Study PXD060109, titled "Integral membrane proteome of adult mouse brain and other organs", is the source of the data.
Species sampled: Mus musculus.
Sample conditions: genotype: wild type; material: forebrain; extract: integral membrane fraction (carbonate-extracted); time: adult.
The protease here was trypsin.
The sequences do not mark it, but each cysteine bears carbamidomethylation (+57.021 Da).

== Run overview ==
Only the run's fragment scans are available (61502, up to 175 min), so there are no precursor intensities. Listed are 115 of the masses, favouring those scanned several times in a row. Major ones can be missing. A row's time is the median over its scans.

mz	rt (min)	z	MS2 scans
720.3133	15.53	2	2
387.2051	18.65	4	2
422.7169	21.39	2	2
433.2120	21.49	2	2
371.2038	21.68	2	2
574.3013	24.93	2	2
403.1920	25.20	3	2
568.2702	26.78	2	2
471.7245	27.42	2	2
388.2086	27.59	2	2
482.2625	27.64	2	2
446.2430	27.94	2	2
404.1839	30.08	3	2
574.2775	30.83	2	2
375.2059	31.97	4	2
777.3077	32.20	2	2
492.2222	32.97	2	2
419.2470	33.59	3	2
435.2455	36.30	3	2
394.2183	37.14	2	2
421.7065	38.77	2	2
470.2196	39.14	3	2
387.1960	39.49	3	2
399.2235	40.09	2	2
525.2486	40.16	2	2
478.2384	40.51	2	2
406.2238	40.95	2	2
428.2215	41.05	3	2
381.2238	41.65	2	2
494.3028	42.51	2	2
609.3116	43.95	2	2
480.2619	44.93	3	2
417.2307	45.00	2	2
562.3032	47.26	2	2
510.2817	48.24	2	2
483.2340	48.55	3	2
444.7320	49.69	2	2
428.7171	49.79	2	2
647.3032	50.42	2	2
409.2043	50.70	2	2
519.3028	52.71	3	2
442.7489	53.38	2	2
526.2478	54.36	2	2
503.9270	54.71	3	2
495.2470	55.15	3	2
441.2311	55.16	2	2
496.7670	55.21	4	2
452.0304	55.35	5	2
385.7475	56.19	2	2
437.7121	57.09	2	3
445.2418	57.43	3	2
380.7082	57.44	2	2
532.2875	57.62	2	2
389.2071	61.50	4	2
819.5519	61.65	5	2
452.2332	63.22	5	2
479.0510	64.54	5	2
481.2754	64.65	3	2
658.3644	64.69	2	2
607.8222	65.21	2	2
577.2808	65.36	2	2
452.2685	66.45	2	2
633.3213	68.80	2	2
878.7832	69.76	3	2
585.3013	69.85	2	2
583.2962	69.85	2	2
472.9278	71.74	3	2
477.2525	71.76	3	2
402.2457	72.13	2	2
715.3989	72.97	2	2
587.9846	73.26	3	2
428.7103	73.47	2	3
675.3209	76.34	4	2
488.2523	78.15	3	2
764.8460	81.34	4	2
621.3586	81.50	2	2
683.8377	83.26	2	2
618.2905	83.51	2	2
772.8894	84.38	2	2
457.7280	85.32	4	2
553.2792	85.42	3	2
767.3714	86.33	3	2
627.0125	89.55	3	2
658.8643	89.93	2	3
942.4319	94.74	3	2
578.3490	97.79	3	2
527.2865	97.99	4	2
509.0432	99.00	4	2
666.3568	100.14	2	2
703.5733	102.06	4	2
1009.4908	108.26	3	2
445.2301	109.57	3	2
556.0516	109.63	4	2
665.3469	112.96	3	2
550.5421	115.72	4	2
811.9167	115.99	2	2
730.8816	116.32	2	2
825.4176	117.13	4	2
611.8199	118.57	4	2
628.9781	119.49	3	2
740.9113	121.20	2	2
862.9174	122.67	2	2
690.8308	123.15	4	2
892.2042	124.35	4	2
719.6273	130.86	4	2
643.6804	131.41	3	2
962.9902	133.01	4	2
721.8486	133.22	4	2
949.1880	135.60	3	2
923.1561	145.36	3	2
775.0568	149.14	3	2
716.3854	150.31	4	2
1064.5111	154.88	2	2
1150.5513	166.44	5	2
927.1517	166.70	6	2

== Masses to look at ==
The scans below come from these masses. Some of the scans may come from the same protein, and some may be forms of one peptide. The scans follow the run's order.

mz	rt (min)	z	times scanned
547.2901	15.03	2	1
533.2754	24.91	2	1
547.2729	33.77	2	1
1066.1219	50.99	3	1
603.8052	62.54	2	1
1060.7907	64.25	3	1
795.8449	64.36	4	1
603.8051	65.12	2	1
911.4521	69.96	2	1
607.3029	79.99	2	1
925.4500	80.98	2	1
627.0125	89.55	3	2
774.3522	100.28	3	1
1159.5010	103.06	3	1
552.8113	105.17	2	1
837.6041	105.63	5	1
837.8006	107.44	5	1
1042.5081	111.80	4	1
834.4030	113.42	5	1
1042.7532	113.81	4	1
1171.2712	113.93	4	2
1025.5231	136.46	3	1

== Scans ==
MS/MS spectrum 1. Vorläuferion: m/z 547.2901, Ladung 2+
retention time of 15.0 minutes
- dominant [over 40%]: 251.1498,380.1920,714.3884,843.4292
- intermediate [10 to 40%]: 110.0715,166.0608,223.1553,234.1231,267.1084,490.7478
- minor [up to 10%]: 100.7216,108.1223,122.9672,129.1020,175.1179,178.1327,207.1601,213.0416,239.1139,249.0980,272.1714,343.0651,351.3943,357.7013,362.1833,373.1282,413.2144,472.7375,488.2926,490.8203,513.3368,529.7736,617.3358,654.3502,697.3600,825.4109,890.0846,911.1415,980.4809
Putative peptide: LHEPEKNAR
Estimated probability: 0.99
Competing matches: -
What each peak is: 714.3884: y6 | 251.1498: b2 | 843.4292: y7 | 380.1920: b3 | 490.7478: y8++ | 223.1553: a2 | 267.1084: int HE | 110.0715: H immonium | 488.2926: y4 | 175.1179: y1 | 362.1833: b3-H2O | 413.2144: y7-H2O++ | 697.3600: y6-NH3 | 239.1139: int HE-CO | 249.0980: int HE-H2O | 617.3358: y5 | 980.4809: y8 | 357.7013: y6++

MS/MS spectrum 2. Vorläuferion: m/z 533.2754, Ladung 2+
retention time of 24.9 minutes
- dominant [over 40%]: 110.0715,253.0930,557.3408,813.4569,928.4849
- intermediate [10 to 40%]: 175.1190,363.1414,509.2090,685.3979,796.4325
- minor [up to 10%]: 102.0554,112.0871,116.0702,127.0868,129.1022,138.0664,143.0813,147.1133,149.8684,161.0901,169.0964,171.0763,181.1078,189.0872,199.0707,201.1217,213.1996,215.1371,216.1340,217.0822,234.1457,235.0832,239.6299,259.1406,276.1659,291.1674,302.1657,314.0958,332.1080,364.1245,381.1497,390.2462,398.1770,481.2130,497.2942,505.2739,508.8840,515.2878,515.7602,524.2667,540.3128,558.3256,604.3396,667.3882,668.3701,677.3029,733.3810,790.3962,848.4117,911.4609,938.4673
Putative peptide: HDQQPAITR
Estimated probability: 0.99
Competing matches: -
What each peak is: 110.0715: H immonium | 928.4849: y8 | 813.4569: y7 | 557.3408: y5 | 253.0930: b2 | 175.1190: y1 | 685.3979: y6 | 363.1414: b3-H2O | 796.4325: y7-NH3 | 509.2090: b4 | 381.1497: b3 | 524.2667: p-H2O++ | 911.4609: y8-NH3 | 677.3029: b6 | 276.1659: y2 | 668.3701: y6-NH3 | 259.1406: y2-NH3 | 667.3882: y6-H2O | 235.0832: b2-H2O | 540.3128: y5-NH3 | 481.2130: a4 | 215.1371: int IT | 112.0871: R-NH3 immonium | 169.0964: int PA | 364.1245: b3-NH3

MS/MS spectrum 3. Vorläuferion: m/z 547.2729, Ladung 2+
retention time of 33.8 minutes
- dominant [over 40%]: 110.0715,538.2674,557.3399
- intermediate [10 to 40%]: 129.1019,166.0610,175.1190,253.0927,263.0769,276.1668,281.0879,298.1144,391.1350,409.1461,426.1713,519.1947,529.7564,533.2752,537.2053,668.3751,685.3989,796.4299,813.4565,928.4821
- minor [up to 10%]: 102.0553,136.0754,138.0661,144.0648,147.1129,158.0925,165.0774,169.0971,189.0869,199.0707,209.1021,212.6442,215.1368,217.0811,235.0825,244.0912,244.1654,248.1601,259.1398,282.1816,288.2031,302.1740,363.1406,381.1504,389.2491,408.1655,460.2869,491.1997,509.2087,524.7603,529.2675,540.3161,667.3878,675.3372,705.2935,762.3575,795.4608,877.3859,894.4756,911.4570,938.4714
Relative to scan 2, the neutral mass is about 28.00 Da heavier. Shared peaks include that scan's y1, y2, y5, y6, y7 and y8. Moved by the same mass: that scan's b2 to 281.0879, b3 to 409.1461, b4 to 537.2053, b6 to 705.2935.
Putative peptide: (+27.99)-HDQQPAITR
Estimated probability: 0.90
Competing matches: -
What each peak is: 557.3399: y5 | 538.2674: p-H2O++ | 110.0715: H immonium | 166.0610: b1 | 813.4565: y7 | 281.0879: b2 | 928.4821: y8 | 685.3989: y6 | 409.1461: b3 | 175.1190: y1 | 263.0769: b2-H2O | 537.2053: b4 | 796.4299: y7-NH3 | 253.0927: a2 | 391.1350: b3-H2O | 519.1947: b4-H2O | 668.3751: y6-NH3 | 276.1668: y2 | 509.2087: a4 | 381.1504: a3 | 138.0661: a1 | 540.3161: y5-NH3 | 259.1398: y2-NH3 | 460.2869: y4 | 911.4570: y8-NH3 | 667.3878: y6-H2O | 169.0971: int PA | 389.2491: y3 | 282.1816: int PAI | 158.0925: y1-NH3 | 244.0912: int DQ | 705.2935: b6 | 215.1368: int IT

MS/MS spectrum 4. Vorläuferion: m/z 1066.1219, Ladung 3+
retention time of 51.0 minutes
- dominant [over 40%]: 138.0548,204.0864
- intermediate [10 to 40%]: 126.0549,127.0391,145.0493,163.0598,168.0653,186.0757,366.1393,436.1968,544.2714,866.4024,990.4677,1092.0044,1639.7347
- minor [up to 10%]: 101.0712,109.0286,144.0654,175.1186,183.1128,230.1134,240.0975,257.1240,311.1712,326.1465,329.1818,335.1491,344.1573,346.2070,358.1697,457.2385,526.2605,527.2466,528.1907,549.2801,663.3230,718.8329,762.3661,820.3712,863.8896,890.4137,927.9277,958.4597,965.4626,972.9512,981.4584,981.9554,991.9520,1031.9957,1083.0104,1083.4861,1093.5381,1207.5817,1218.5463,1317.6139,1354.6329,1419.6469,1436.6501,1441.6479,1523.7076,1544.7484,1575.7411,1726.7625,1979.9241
Putative peptide: VTQQSPTSM(+15.99)NQVN(+1216.42)LTCR
Estimated probability: 0.90
Competing matches: -
What each peak is: 204.0864: HexNAc | 138.0548: HexNAc fragment | 168.0653: HexNAc-2H2O | 366.1393: HexHexNAc | 186.0757: HexNAc-H2O | 436.1968: y3 | 990.4677: Y0++ | 544.2714: b5 | 1092.0044: Y1++ | 549.2801: y4 | 311.1712: b3-H2O | 457.2385: b4 | 526.2605: b5-H2O | 257.1240: int QQ | 335.1491: y2 | 663.3230: y5 | 1436.6501: y12 | 528.1907: Hex2HexNAc | 718.8329: y12++ | 1317.6139: b12 | 144.0654: HexNAc fragment | 101.0712: Q immonium | 175.1186: y1 | 329.1818: b3 | 358.1697: int TQQ | 527.2466: b5-NH3 | 890.4137: y15++ | 344.1573: int QQS | 1218.5463: b11 | 183.1128: b2-H2O | 1979.9241: Y0 | 230.1134: int TQ | 1544.7484: b14 | 326.1465: int QQS-H2O

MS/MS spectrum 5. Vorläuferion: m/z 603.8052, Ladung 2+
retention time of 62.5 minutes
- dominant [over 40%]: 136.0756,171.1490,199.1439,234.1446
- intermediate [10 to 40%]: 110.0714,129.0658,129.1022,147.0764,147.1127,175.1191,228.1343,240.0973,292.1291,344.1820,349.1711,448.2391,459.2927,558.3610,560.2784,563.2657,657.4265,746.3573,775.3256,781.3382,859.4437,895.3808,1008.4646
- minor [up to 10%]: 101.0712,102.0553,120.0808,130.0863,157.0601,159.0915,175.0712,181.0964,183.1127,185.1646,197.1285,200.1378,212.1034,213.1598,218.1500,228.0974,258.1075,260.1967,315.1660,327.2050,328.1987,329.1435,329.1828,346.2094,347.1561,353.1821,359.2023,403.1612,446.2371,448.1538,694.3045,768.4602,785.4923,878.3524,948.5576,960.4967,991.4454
Putative peptide: VVLNSMDVN(+0.98)SK
Estimated probability: 0.99
Competing matches: -
What each peak is: 171.1490: a2 | 199.1439: b2 | 234.1446: y2 | 1008.4646: y9 | 349.1711: y3 | 129.1022: y1-H2O | 895.3808: y8 | 781.3382: y7 | 448.2391: y4 | 147.1127: y1 | 563.2657: y5 | 228.1343: int LN | 185.1646: int VL-CO | 694.3045: y6 | 130.0863: y1-NH3 | 200.1378: int LN-CO | 878.3524: y8-NH3 | 991.4454: y9-NH3 | 327.2050: int VLN | 315.1660: int LNS | 213.1598: int VL

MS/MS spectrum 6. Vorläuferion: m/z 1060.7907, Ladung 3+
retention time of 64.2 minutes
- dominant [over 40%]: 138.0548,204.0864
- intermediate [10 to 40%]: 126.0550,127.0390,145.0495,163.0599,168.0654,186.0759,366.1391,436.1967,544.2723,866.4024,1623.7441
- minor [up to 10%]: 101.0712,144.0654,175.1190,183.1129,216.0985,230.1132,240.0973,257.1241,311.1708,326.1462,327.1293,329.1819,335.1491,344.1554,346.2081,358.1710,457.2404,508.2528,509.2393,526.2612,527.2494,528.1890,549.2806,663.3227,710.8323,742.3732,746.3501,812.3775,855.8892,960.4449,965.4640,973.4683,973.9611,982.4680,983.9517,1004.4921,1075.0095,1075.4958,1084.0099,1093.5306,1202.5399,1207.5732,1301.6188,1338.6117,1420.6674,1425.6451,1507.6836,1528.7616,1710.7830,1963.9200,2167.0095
Putative peptide: VTQQSPTSMNQVN(+1216.42)LTCR
Estimated probability: 0.90
Competing matches: -
What each peak is: 204.0864: HexNAc | 138.0548: HexNAc fragment | 168.0654: HexNAc-2H2O | 186.0759: HexNAc-H2O | 366.1391: HexHexNAc | 436.1967: y3 | 544.2723: b5 | 982.4680: Y0++ | 257.1241: int QQ | 549.2806: y4 | 335.1491: y2 | 526.2612: b5-H2O | 1084.0099: Y1++ | 311.1708: b3-H2O | 1420.6674: y12 | 457.2404: b4 | 812.3775: b8-NH3 | 528.1890: Hex2HexNAc | 144.0654: HexNAc fragment | 101.0712: Q immonium | 175.1190: y1 | 663.3227: y5 | 358.1710: int TQQ | 527.2494: b5-NH3 | 1301.6188: b12 | 329.1819: b3 | 344.1554: int QQS | 1004.4921: y8 | 1963.9200: Y0 | 230.1132: int TQ | 183.1129: b2-H2O | 960.4449: b9 | 1202.5399: b11 | 216.0985: int QS | 2167.0095: Y1 | 710.8323: y12++ | 742.3732: b7 | 326.1462: int QQS-H2O

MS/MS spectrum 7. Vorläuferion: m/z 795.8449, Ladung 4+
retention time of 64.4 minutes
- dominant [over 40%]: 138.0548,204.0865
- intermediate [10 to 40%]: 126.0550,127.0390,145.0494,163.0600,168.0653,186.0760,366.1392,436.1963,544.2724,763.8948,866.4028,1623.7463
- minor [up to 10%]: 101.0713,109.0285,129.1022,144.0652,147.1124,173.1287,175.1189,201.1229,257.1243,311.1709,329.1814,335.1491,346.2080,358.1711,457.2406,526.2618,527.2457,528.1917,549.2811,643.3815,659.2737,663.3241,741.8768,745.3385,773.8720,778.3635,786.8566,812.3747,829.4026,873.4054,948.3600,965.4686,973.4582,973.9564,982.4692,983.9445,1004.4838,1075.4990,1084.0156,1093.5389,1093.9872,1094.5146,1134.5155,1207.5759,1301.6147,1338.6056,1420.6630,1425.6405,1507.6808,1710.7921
Putative peptide: VTQQSPTSMNQVN(+1216.42)LTCR
Estimated probability: 0.90
Competing matches: -
What each peak is: 204.0865: HexNAc | 138.0548: HexNAc fragment | 168.0653: HexNAc-2H2O | 186.0760: HexNAc-H2O | 544.2724: b5 | 366.1392: HexHexNAc | 436.1963: y3 | 311.1709: b3-H2O | 663.3241: y5 | 549.2811: y4 | 982.4692: Y0++ | 526.2618: b5-H2O | 173.1287: a2 | 1420.6630: y12 | 335.1491: y2 | 175.1189: y1 | 257.1243: int QQ | 812.3747: b8-NH3 | 457.2406: b4 | 101.0713: Q immonium | 1084.0156: Y1++ | 144.0652: HexNAc fragment | 201.1229: b2 | 527.2457: b5-NH3 | 829.4026: b8 | 358.1711: int TQQ | 329.1814: b3 | 528.1917: Hex2HexNAc | 1301.6147: b12 | 873.4054: y15-H2O++ | 1004.4838: y8

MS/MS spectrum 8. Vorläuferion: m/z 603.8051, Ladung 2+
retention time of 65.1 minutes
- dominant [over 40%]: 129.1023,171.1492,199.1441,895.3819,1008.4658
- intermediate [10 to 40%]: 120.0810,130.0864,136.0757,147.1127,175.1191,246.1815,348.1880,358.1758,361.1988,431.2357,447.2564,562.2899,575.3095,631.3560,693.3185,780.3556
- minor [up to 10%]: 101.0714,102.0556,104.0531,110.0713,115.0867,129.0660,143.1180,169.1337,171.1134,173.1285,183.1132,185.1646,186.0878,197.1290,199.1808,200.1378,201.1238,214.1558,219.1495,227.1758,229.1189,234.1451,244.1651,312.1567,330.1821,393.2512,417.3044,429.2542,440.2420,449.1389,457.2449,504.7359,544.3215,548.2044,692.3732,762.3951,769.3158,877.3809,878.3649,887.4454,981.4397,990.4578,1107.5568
Same precursor as scan 5, but 3 min later. A modification may sit on another residue here, which would move the fragments between the two sites. Recurring here: that scan's b2, y1, y2, y8 and y9.
Putative peptide: VVLN(+0.98)SMDVNSK
Estimated probability: 0.99
Competing matches: -
What each peak is: 171.1492: a2 | 895.3819: y8 | 199.1441: b2 | 1008.4658: y9 | 129.1023: y1-H2O | 147.1127: y1 | 780.3556: y7 | 348.1880: y3 | 693.3185: y6 | 447.2564: y4 | 130.0864: y1-NH3 | 504.7359: y9++ | 234.1451: y2 | 104.0531: M immonium | 990.4578: y9-H2O | 229.1189: int LN(+0.98) | 201.1238: int LN(+0.98)-CO

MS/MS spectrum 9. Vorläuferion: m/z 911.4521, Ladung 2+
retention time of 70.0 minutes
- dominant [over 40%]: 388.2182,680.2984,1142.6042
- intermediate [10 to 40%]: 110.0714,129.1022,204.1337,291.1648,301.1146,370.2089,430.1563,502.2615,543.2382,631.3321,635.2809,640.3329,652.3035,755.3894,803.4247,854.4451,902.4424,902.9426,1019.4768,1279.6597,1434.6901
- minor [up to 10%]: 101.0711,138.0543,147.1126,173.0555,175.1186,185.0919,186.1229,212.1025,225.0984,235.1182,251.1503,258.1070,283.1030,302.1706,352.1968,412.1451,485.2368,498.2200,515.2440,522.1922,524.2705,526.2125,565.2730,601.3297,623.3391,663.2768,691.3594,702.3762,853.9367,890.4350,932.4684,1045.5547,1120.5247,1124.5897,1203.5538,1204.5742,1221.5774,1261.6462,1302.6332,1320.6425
Putative peptide: DGQELHPLETTVNPSGK
Estimated probability: 0.99
Competing matches: -
What each peak is: 1142.6042: y11 | 388.2182: y4 | 680.2984: b6 | 502.2615: y5 | 652.3035: a6 | 430.1563: b4 | 1434.6901: b13 | 110.0714: H immonium | 204.1337: y2 | 902.9426: p-NH3++ | 543.2382: b5 | 1279.6597: y12 | 370.2089: y4-H2O | 301.1146: b3 | 291.1648: y3 | 640.3329: y12++ | 129.1022: y1-H2O | 631.3321: y12-H2O++ | 902.4424: p-H2O++ | 854.4451: y16++ M+1 | 803.4247: y8 | 1019.4768: b9 | 1203.5538: b11-H2O | 1320.6425: b12 | 101.0711: Q immonium | 251.1503: int LH | 1302.6332: b12-H2O | 702.3762: y7 | 601.3297: y6 | 663.2768: b6-NH3 | 147.1126: y1 | 485.2368: y5-NH3 | 1221.5774: b11 | 1045.5547: y10 | 853.9367: y16++ | 932.4684: y9 | 515.2440: a5 | 235.1182: int HP | 186.1229: y2-H2O | 1261.6462: y12-H2O | 526.2125: b5-NH3 | 1124.5897: y11-H2O | 890.4350: b8 | 302.1706: int TTV | 258.1070: int QE | 1120.5247: b10 | 283.1030: b3-H2O | 412.1451: b4-H2O | 173.0555: b2 | 212.1025: int NP | 185.0919: int PS

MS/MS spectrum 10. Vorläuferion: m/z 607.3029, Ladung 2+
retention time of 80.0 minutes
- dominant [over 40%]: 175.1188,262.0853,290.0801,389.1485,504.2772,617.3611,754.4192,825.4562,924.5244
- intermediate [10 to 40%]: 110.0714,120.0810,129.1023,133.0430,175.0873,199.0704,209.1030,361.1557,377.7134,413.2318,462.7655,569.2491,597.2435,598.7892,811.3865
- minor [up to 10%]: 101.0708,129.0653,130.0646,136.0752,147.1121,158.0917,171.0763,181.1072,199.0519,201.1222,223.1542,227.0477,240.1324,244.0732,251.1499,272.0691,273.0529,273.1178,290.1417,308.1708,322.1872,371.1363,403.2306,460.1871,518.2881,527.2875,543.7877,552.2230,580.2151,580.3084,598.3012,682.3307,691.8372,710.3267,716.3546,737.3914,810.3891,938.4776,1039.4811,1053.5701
Putative peptide: CEVAHITLDR
Estimated probability: 0.99
Competing matches: -
What each peak is: 290.0801: b2 | 825.4562: y7 | 754.4192: y6 | 617.3611: y5 | 175.1188: y1 | 504.2772: y4 | 389.1485: b3 | 924.5244: y8 | 262.0853: a2 | 377.7134: y6++ | 110.0714: H immonium | 598.7892: p-NH3++ | 597.2435: b5 | 133.0430: a1 | 413.2318: y7++ | 462.7655: y8++ | 209.1030: int AH | 569.2491: a5 | 361.1557: a3 | 460.1871: b4 | 710.3267: b6 | 598.3012: p-H2O++ | 308.1708: int VAH | 403.2306: y3 | 251.1499: int HI | 1053.5701: y9 | 223.1542: int HI-CO | 322.1872: int AHI | 1039.4811: b9 | 527.2875: y9++ | 290.1417: y2 | 272.0691: b2-H2O | 737.3914: y6-NH3 | 158.0917: y1-NH3 | 682.3307: a6 | 371.1363: b3-H2O | 273.1178: y2-NH3 | 181.1072: int AH-CO

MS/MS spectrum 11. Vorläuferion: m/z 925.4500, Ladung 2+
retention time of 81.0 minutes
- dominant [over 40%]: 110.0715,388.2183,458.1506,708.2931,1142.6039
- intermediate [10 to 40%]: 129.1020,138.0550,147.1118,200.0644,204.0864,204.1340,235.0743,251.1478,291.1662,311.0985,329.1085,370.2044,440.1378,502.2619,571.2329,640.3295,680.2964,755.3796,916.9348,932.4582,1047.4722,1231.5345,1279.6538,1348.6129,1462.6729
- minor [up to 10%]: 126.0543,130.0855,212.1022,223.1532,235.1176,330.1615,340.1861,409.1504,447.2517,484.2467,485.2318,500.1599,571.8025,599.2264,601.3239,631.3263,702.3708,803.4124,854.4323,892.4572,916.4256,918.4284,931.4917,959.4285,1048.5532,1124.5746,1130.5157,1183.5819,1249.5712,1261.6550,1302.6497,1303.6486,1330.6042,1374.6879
Relative to scan 9, the neutral mass is about 28.00 Da heavier. The peaks in common include that scan's y5, y6, y7, y8, y9, y11, y12 and y12++. Moved by the same mass: that scan's b3 to 329.1085, b4 to 458.1506, b5 to 571.2329, b6 to 708.2931, b8 to 918.4284.
Putative peptide: (+27.99)-DGQELHPLETTVNPSGK
Estimated probability: 0.65
Competing matches: -
What each peak is: 1142.6039: y11 | 388.2183: y4 | 458.1506: b4 | 708.2931: b6 | 110.0715: H immonium | 502.2619: y5 | 1462.6729: b13 | 204.1340: y2 | 329.1085: b3 | 311.0985: b3-H2O | 129.1020: y1-H2O | 1279.6538: y12 | 571.2329: b5 | 680.2964: a6 | 440.1378: b4-H2O | 291.1662: y3 | 1047.4722: b9 | 147.1118: y1 | 370.2044: y4-H2O | 916.9348: p-NH3++ | 1348.6129: b12 | 640.3295: y12++ | 251.1478: int LH | 1231.5345: b11-H2O | 932.4582: y9 | 485.2318: y5-NH3 | 1330.6042: b12-H2O | 631.3263: y12-H2O++ | 918.4284: b8 | 803.4124: y8 | 223.1532: int LH-CO | 601.3239: y6 | 702.3708: y7 | 235.1176: int HP | 212.1022: int NP | 130.0855: y1-NH3 | 1130.5157: b10-H2O | 484.2467: y5-H2O | 340.1861: int PLE | 1249.5712: b11 | 571.8025: y11++ | 1261.6550: y12-H2O | 1124.5746: y11-H2O

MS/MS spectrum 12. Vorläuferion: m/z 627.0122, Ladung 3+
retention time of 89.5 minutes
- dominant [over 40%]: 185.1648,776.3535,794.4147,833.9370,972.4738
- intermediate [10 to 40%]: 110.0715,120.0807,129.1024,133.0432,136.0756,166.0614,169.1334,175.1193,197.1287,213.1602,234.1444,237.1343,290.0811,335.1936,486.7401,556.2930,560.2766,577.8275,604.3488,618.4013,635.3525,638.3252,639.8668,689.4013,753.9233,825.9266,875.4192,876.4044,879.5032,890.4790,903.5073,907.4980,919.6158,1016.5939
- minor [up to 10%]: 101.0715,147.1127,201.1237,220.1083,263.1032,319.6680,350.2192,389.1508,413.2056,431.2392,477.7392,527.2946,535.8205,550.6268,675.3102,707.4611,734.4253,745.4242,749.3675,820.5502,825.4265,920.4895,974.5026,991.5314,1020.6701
Putative peptide: VICEVAHITLDRSPLR
Estimated probability: 0.99
Competing matches: -
What each peak is: 833.9370: y14++ | 185.1648: a2 | 689.4013: y12++ | 753.9233: y13++ | 639.8668: y11++ | 175.1193: y1 | 556.2930: y14+++ | 825.9266: y14-NH3++ M+1 | 110.0715: H immonium | 604.3488: y10++ | 890.4790: y15++ | 213.1602: b2 | 133.0432: C(cam) immonium | 825.4265: y14-NH3++ | 389.1508: int CEV | 535.8205: y9++

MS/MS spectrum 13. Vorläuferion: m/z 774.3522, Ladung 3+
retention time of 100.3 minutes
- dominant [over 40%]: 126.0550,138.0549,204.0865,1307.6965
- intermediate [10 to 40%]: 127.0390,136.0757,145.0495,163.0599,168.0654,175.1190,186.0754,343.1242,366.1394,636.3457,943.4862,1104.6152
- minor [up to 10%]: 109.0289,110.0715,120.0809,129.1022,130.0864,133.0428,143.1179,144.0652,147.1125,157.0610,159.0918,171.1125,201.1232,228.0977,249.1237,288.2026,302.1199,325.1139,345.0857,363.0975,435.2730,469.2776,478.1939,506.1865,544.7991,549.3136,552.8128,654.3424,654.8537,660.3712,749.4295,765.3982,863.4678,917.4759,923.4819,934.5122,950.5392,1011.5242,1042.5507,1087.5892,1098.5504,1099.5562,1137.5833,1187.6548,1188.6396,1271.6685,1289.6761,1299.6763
Putative peptide: GIAN(+1216.42)LSNFIR
Estimated probability: 0.90
Competing matches: -
What each peak is: 204.0865: HexNAc | 1307.6965: Y1 | 138.0549: HexNAc fragment | 1104.6152: Y0 | 168.0654: HexNAc-2H2O | 186.0754: HexNAc-H2O | 366.1394: HexHexNAc | 636.3457: y5 | 175.1190: y1 | 143.1179: a2 | 171.1125: b2 | 934.5122: y8 | 120.0809: F immonium | 144.0652: HexNAc fragment | 552.8128: Y0++ | 749.4295: y6 | 288.2026: y2 | 549.3136: y4 | 469.2776: b5 | 435.2730: y3 | 917.4759: y8-NH3 | 863.4678: y7 | 201.1232: int LS

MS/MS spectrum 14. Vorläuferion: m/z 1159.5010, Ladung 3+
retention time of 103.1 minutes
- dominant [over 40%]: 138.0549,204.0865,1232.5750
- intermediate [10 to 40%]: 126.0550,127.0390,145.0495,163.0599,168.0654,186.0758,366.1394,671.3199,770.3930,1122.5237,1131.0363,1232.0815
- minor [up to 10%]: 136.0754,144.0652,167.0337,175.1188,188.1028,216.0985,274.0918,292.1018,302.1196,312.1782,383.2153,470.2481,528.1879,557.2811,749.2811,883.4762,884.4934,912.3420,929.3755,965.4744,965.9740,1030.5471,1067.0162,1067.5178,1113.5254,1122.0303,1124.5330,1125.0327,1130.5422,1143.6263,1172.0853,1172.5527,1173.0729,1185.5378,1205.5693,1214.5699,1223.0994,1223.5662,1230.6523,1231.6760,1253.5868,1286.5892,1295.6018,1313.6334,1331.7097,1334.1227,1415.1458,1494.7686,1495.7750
Putative peptide: NTDGTYNYTSLFLVNSSAHR with an N-glycan of about 1216 Da, composition not settled
Estimated probability: 0.90
Competing matches: -
What each peak is: 204.0865: HexNAc | 138.0549: HexNAc fragment | 168.0654: HexNAc-2H2O | 186.0758: HexNAc-H2O | 366.1394: HexHexNAc | 671.3199: y6 | 1232.0815: Y1++ | 770.3930: y7 | 883.4762: y8 | 1130.5422: Y0++ | 1030.5471: y9 | 175.1188: y1 | 1331.7097: y12 | 1230.6523: y11 | 144.0652: HexNAc fragment | 557.2811: y5 | 528.1879: Hex2HexNAc | 1143.6263: y10 | 965.9740: y17++ M+1 | 216.0985: b2 | 1495.7750: y13 M+1 | 470.2481: y4 | 383.2153: y3 | 1494.7686: y13 | 912.3420: b8-NH3 | 312.1782: y2 | 136.0754: Y immonium | 188.1028: a2 | 929.3755: b8 | 749.2811: b7-NH3 | 965.4744: y17++

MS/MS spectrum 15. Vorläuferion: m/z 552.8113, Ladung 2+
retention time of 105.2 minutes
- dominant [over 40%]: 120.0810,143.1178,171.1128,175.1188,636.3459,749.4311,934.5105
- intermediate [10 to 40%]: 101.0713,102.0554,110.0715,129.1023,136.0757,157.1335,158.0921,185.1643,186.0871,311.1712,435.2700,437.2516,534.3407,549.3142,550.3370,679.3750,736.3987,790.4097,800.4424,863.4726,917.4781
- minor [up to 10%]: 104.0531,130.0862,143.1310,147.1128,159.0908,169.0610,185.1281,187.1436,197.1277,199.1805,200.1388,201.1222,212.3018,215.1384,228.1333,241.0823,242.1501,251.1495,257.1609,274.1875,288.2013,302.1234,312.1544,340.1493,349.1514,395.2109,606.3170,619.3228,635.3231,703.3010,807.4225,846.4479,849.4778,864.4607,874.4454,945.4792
Putative peptide: GIANLSNFIR
Estimated probability: 0.99
Competing matches: -
What each peak is: 143.1178: a2 | 636.3459: y5 | 934.5105: y8 | 120.0810: F immonium | 175.1188: y1 | 171.1128: b2 | 749.4311: y6 | 863.4726: y7 | 435.2700: y3 | 549.3142: y4 | 186.0871: int AN | 917.4781: y8-NH3 | 157.1335: int IA-CO | 158.0921: y1-NH3 | 242.1501: b3 | 185.1281: int IA | 846.4479: y7-NH3 | 288.2013: y2 | 228.1333: int NL | 201.1222: int LS | 200.1388: int NL-CO | 349.1514: int SNF | 619.3228: y5-NH3

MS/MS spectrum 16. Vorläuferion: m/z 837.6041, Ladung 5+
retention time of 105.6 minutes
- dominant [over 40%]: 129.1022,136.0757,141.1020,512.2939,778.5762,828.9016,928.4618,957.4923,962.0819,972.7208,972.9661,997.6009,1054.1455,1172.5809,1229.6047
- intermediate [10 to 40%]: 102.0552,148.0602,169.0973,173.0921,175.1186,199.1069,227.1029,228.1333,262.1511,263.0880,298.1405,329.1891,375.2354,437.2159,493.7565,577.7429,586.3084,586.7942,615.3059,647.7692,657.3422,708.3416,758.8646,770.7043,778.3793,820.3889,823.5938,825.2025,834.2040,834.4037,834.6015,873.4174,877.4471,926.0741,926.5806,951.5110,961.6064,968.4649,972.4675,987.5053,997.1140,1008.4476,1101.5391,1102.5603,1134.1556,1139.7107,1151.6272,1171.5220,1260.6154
Putative peptide: APEPN(+0.98)NHTEYASIETGKVPRPEDTLTYADLDM(+15.99)VHLSR
Estimated probability: 0.40
Competing matches: APEPNN(+0.98)HTEYASIETGKVPRPEDTLTYADLDM(+15.99)VHLSR, 0.40
What each peak is, assuming the first: 136.0757: Y immonium | 1172.5809: y10 | 141.1020: a2 | 512.2939: y4 | 1101.5391: y9 | 647.7692: b12-H2O++ | 873.4174: y7 | 169.0973: b2 | 298.1405: b3 | 375.2354: y3 | 834.6015: p-NH3^5 M+2 | 493.7565: y8++ | 262.1511: y2 | 175.1186: y1 | 834.4037: p-NH3^5 M+1 | 834.2040: p-NH3^5 | 102.0552: E immonium | 577.7429: b10++ | 586.7942: y10++ | 877.4471: y23+++ | 437.2159: y7++

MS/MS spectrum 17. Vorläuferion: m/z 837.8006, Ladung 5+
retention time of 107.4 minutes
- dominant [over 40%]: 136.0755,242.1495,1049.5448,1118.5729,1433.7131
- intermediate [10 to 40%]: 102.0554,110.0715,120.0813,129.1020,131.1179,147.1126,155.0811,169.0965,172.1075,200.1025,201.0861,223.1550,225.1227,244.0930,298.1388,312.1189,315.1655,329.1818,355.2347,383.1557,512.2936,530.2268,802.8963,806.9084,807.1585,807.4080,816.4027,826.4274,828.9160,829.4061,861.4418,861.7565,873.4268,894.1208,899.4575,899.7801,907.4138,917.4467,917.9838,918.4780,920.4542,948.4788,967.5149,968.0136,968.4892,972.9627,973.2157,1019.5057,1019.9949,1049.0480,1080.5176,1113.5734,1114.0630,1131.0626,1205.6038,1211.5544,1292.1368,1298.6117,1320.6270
Putative peptide: APEPN(+0.98)NHTEYASIETGKVPRPEDTLTYADLDM(+15.99)VHLSR isolated at M+1
Estimated probability: 0.20
Competing matches: APEPNN(+0.98)HTEYASIETGKVPRPEDTLTYADLDM(+15.99)VHLSR isolated at M+1, 0.20
What each peak is, assuming the first: 136.0755: Y immonium | 968.4892: y8-H2O | 110.0715: H immonium | 512.2936: y4 | 102.0554: E immonium | 873.4268: y7 | 169.0965: b2 | 298.1388: b3 | 920.4542: y24+++

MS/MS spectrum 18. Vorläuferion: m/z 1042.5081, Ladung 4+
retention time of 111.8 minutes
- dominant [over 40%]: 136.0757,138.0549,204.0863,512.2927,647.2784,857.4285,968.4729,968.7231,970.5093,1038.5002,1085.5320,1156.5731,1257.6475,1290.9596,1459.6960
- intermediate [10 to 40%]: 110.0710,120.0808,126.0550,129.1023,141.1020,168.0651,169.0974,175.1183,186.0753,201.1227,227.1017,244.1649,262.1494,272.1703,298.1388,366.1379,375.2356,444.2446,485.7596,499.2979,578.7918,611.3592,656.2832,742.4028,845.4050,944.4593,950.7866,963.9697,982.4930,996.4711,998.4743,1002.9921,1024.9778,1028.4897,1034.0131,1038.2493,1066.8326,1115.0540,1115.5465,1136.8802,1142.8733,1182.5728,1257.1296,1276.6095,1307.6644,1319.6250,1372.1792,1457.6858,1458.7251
Putative peptide: APEPNNHTEYASIETGKVPRPEDTLTYADLDMVHLSR
Estimated probability: 0.99
Competing matches: -
What each peak is: 1038.5002: p-NH3++++ M+1 | 136.0757: Y immonium | 857.4285: y7 | 1085.5320: y9 | 1156.5731: y10 | 970.5093: y8 | 647.2784: b12-H2O++ | 512.2927: y4 | 742.4028: y6 | 1038.2493: p-NH3++++ | 1115.5465: y19++ M+1 | 169.0974: b2 | 175.1183: y1 | 298.1388: b3 | 1307.6644: y23++ | 611.3592: y5 | 227.1017: int PE | 1372.1792: y24++ | 141.1020: a2 | 1319.6250: y11 | 262.1494: y2 | 375.2356: y3 | 656.2832: b12++ | 201.1227: int SI | 1257.1296: y22++ | 1115.0540: y19++ | 110.0710: H immonium | 485.7596: y8++ | 578.7918: y10++

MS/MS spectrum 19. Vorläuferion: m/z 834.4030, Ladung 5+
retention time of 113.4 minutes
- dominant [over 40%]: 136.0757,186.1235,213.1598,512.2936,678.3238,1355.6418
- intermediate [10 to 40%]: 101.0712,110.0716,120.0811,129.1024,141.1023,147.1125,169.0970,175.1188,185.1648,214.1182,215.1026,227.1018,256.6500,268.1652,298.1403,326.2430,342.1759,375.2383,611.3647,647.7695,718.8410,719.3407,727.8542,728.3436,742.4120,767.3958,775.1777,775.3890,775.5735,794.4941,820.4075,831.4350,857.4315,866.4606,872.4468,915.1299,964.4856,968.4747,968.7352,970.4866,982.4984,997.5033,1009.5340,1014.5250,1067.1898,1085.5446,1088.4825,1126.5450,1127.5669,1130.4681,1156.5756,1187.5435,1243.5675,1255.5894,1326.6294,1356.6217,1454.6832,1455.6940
Putative peptide: APEPN(+0.98)NHTEYASIETGKVPRPEDTLTYADLDMVHLSR
Estimated probability: 0.35
Competing matches: APEPNN(+0.98)HTEYASIETGKVPRPEDTLTYADLDMVHLSR, 0.35
What each peak is, assuming the first: 512.2936: y4 | 136.0757: Y immonium | 857.4315: y7 | 169.0970: b2 | 141.1023: a2 | 611.3647: y5 | 767.3958: y13++ | 742.4120: y6 | 1085.5446: y9 | 375.2383: y3 | 110.0716: H immonium | 256.6500: y4++ | 1156.5756: y10 | 298.1403: b3 | 175.1188: y1 | 647.7695: b12-H2O++ | 915.1299: y24+++

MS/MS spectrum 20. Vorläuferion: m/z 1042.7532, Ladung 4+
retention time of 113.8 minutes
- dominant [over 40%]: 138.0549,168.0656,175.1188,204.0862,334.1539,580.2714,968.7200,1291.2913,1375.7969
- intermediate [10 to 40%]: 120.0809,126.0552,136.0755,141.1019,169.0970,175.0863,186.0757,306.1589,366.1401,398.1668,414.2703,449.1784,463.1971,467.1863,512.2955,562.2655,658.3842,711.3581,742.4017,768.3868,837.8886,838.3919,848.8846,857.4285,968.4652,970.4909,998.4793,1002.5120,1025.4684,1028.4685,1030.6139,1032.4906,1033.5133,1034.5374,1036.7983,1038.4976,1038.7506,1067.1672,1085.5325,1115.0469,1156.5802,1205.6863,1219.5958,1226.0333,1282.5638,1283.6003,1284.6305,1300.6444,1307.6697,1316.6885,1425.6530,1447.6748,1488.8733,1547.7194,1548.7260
Putative peptide: APEPNN(+0.98)HTEYASIETGKVPRPEDTLTYADLDMVHLSR
Estimated probability: 0.40
Competing matches: APEPN(+0.98)NHTEYASIETGKVPRPEDTLTYADLDMVHLSR, 0.40
What each peak is, assuming the first: 968.7200: y34++++ M+1 | 175.1188: y1 | 136.0755: Y immonium | 857.4285: y7 | 968.4652: y34++++ | 1038.4976: p-NH3++++ | 1085.5325: y9 | 1038.7506: p-NH3++++ M+1 | 1156.5802: y10 | 1307.6697: y23++ | 512.2955: y4 | 742.4017: y6 | 711.3581: y18+++ | 1115.0469: y19++ | 169.0970: b2 | 141.1019: a2

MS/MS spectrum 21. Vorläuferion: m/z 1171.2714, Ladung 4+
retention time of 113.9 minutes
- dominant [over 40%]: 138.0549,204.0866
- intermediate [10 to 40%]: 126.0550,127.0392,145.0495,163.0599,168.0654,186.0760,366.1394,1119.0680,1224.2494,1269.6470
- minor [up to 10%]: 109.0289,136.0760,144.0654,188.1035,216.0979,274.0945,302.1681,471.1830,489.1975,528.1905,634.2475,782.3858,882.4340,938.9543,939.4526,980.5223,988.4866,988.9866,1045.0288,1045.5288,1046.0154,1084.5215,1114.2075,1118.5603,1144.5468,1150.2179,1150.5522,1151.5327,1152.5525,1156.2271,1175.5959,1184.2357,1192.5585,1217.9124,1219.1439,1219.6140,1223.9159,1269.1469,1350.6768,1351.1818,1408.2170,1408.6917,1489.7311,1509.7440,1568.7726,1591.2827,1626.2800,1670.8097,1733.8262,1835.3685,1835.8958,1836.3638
Putative peptide: unknown

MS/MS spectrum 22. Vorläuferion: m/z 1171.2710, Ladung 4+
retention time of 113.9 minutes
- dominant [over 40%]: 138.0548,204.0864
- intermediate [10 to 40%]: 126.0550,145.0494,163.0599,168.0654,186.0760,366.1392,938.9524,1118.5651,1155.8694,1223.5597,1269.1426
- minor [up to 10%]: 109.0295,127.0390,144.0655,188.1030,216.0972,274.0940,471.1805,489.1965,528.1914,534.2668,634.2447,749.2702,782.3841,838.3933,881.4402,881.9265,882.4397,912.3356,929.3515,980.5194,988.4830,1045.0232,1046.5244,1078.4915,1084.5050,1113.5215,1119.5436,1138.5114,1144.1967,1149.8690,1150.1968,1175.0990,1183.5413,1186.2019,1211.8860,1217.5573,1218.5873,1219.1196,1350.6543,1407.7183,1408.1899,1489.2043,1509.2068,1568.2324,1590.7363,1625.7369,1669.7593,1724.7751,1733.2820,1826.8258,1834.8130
Putative peptide: NTDGTYNYTSLFLVNSSAHREDVVFTCQVK and an N-glycan of composition HexNAc2Hex5 (+1216.423 Da), position not fixed by the fragments
Estimated probability: 0.90
Competing matches: -
What each peak is: 204.0864: HexNAc | 138.0548: HexNAc fragment | 168.0654: HexNAc-2H2O | 186.0760: HexNAc-H2O | 366.1392: HexHexNAc | 1269.1426: y22++ | 1223.5597: Y1+++ | 938.9524: y16++ | 1118.5651: y19++ | 1155.8694: Y0+++ | 988.4830: y17++ | 1350.6543: y23++ | 1045.0232: y18++ | 216.0972: b2 | 144.0655: HexNAc fragment | 528.1914: Hex2HexNAc | 1175.0990: y20++ | 980.5194: y8 | 188.1030: a2 | 1489.2043: y25++ | 489.1965: b5 | 471.1805: b5-H2O | 881.9265: y15++ | 782.3841: y6 | 929.3515: b8 | 634.2447: b6-H2O | 912.3356: b8-NH3 | 749.2702: b7-NH3 | 881.4402: y7 | 534.2668: y4

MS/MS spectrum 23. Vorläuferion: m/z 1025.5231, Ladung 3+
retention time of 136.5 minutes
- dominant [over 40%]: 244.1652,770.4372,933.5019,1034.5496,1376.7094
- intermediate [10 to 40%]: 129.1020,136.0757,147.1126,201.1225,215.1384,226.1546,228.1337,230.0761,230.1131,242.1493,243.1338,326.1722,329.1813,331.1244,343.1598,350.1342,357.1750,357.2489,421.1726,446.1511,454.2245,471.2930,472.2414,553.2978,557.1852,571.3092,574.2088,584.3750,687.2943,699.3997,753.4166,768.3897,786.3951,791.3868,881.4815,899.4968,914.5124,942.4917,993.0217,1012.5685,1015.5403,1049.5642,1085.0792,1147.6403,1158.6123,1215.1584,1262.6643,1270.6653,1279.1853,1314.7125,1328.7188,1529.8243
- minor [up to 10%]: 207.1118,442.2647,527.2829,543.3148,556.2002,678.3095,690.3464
Putative peptide: EITQVQSLIQDTNDINDITYADLNLPK
Estimated probability: 0.99
Competing matches: -
What each peak is: 1034.5496: y9 | 244.1652: y2 | 933.5019: y8 | 1376.7094: y12 | 770.4372: y7 | 230.1131: int TQ | 571.3092: b5 | 553.2978: b5-H2O | 699.3997: y6 | 1147.6403: y10 | 343.1598: int NDI | 215.1384: a2 | 584.3750: y5 | 228.1337: int QV | 454.2245: b4-H2O | 329.1813: int TQV | 230.0761: int ND | 326.1722: b3-H2O | 1262.6643: y11 | 243.1338: b2 | 471.2930: y4 | 768.3897: b7-H2O | 881.4815: b8-H2O | 472.2414: b4 | 357.2489: y3 | 147.1126: y1 | 446.1511: int DTND | 242.1493: int IQ | 331.1244: int DTN | 1012.5685: b9 | 129.1020: y1-H2O | 786.3951: b7 | 226.1546: y2-H2O | 357.1750: int IQD | 136.0757: Y immonium | 201.1225: int SL | 753.4166: y7-NH3 | 442.2647: int ITQV | 543.3148: a5
Likely also present: AYDAVQLFALTGPAESKGEITPELLGVMR (3+, m/z 1026.21): 350.1342: b3 | 421.1726: b4 | 914.5124: y8 | 1314.7125: y12 | 1529.8243: y14

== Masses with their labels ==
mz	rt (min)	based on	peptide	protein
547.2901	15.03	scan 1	LHEPEKNAR	Sirpa
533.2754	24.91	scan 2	HDQQPAITR	Sirpa
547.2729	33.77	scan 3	(+27.99)-HDQQPAITR	Sirpa
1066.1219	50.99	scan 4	VTQQSPTSM(+15.99)NQVN(+1216.42)LTCR	Sirpa
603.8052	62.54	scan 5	VVLNSMDVN(+0.98)SK	Sirpa
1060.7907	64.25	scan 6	VTQQSPTSMNQVN(+1216.42)LTCR	Sirpa
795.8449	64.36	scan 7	VTQQSPTSMNQVN(+1216.42)LTCR	Sirpa
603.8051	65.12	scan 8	VVLN(+0.98)SMDVNSK	Sirpa
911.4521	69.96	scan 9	DGQELHPLETTVNPSGK	Sirpa
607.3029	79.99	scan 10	CEVAHITLDR	Sirpa
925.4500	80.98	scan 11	(+27.99)-DGQELHPLETTVNPSGK (uncertain)	Sirpa, if the peptide is right
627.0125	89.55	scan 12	VICEVAHITLDRSPLR	Sirpa
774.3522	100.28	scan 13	GIAN(+1216.42)LSNFIR	Sirpa
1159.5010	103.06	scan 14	NTDGTYNYTSLFLVNSSAHR plus an N-glycan near 1216 Da; its composition is open	Sirpa
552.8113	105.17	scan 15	GIANLSNFIR	Sirpa
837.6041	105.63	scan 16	APEPN(+0.98)NHTEYASIETGKVPRPEDTLTYADLDM(+15.99)VHLSR (only a guess)	Sirpa, if the peptide is right
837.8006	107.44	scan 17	APEPN(+0.98)NHTEYASIETGKVPRPEDTLTYADLDM(+15.99)VHLSR isolated at M+1 (only a guess)	Sirpa, if the peptide is right
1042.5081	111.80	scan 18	APEPNNHTEYASIETGKVPRPEDTLTYADLDMVHLSR	Sirpa
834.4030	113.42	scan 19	APEPN(+0.98)NHTEYASIETGKVPRPEDTLTYADLDMVHLSR (only a guess)	Sirpa, if the peptide is right
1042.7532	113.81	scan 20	APEPNN(+0.98)HTEYASIETGKVPRPEDTLTYADLDMVHLSR (only a guess)	Sirpa, if the peptide is right
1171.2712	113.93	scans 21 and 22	NTDGTYNYTSLFLVNSSAHREDVVFTCQVK, carrying an N-glycan of composition HexNAc2Hex5 (+1216.423 Da) at an undetermined site	Sirpa
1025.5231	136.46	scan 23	EITQVQSLIQDTNDINDITYADLNLPK	Sirpa

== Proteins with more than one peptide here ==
- Scans 1, 2, 3, 4, 5, 6, 7, 8, 9, 10, 12, 13, 14, 15, 18, 22 and 23: 12 peptides of Tyrosine-protein phosphatase non-receptor type substrate 1 (Sirpa, P97797). These scans cover residues 188-204, 216-252, 259-275, 306-344, 412-447 and 455-491 of its 513 residues. Scans 11, 16, 17, 19 and 20 may belong here too.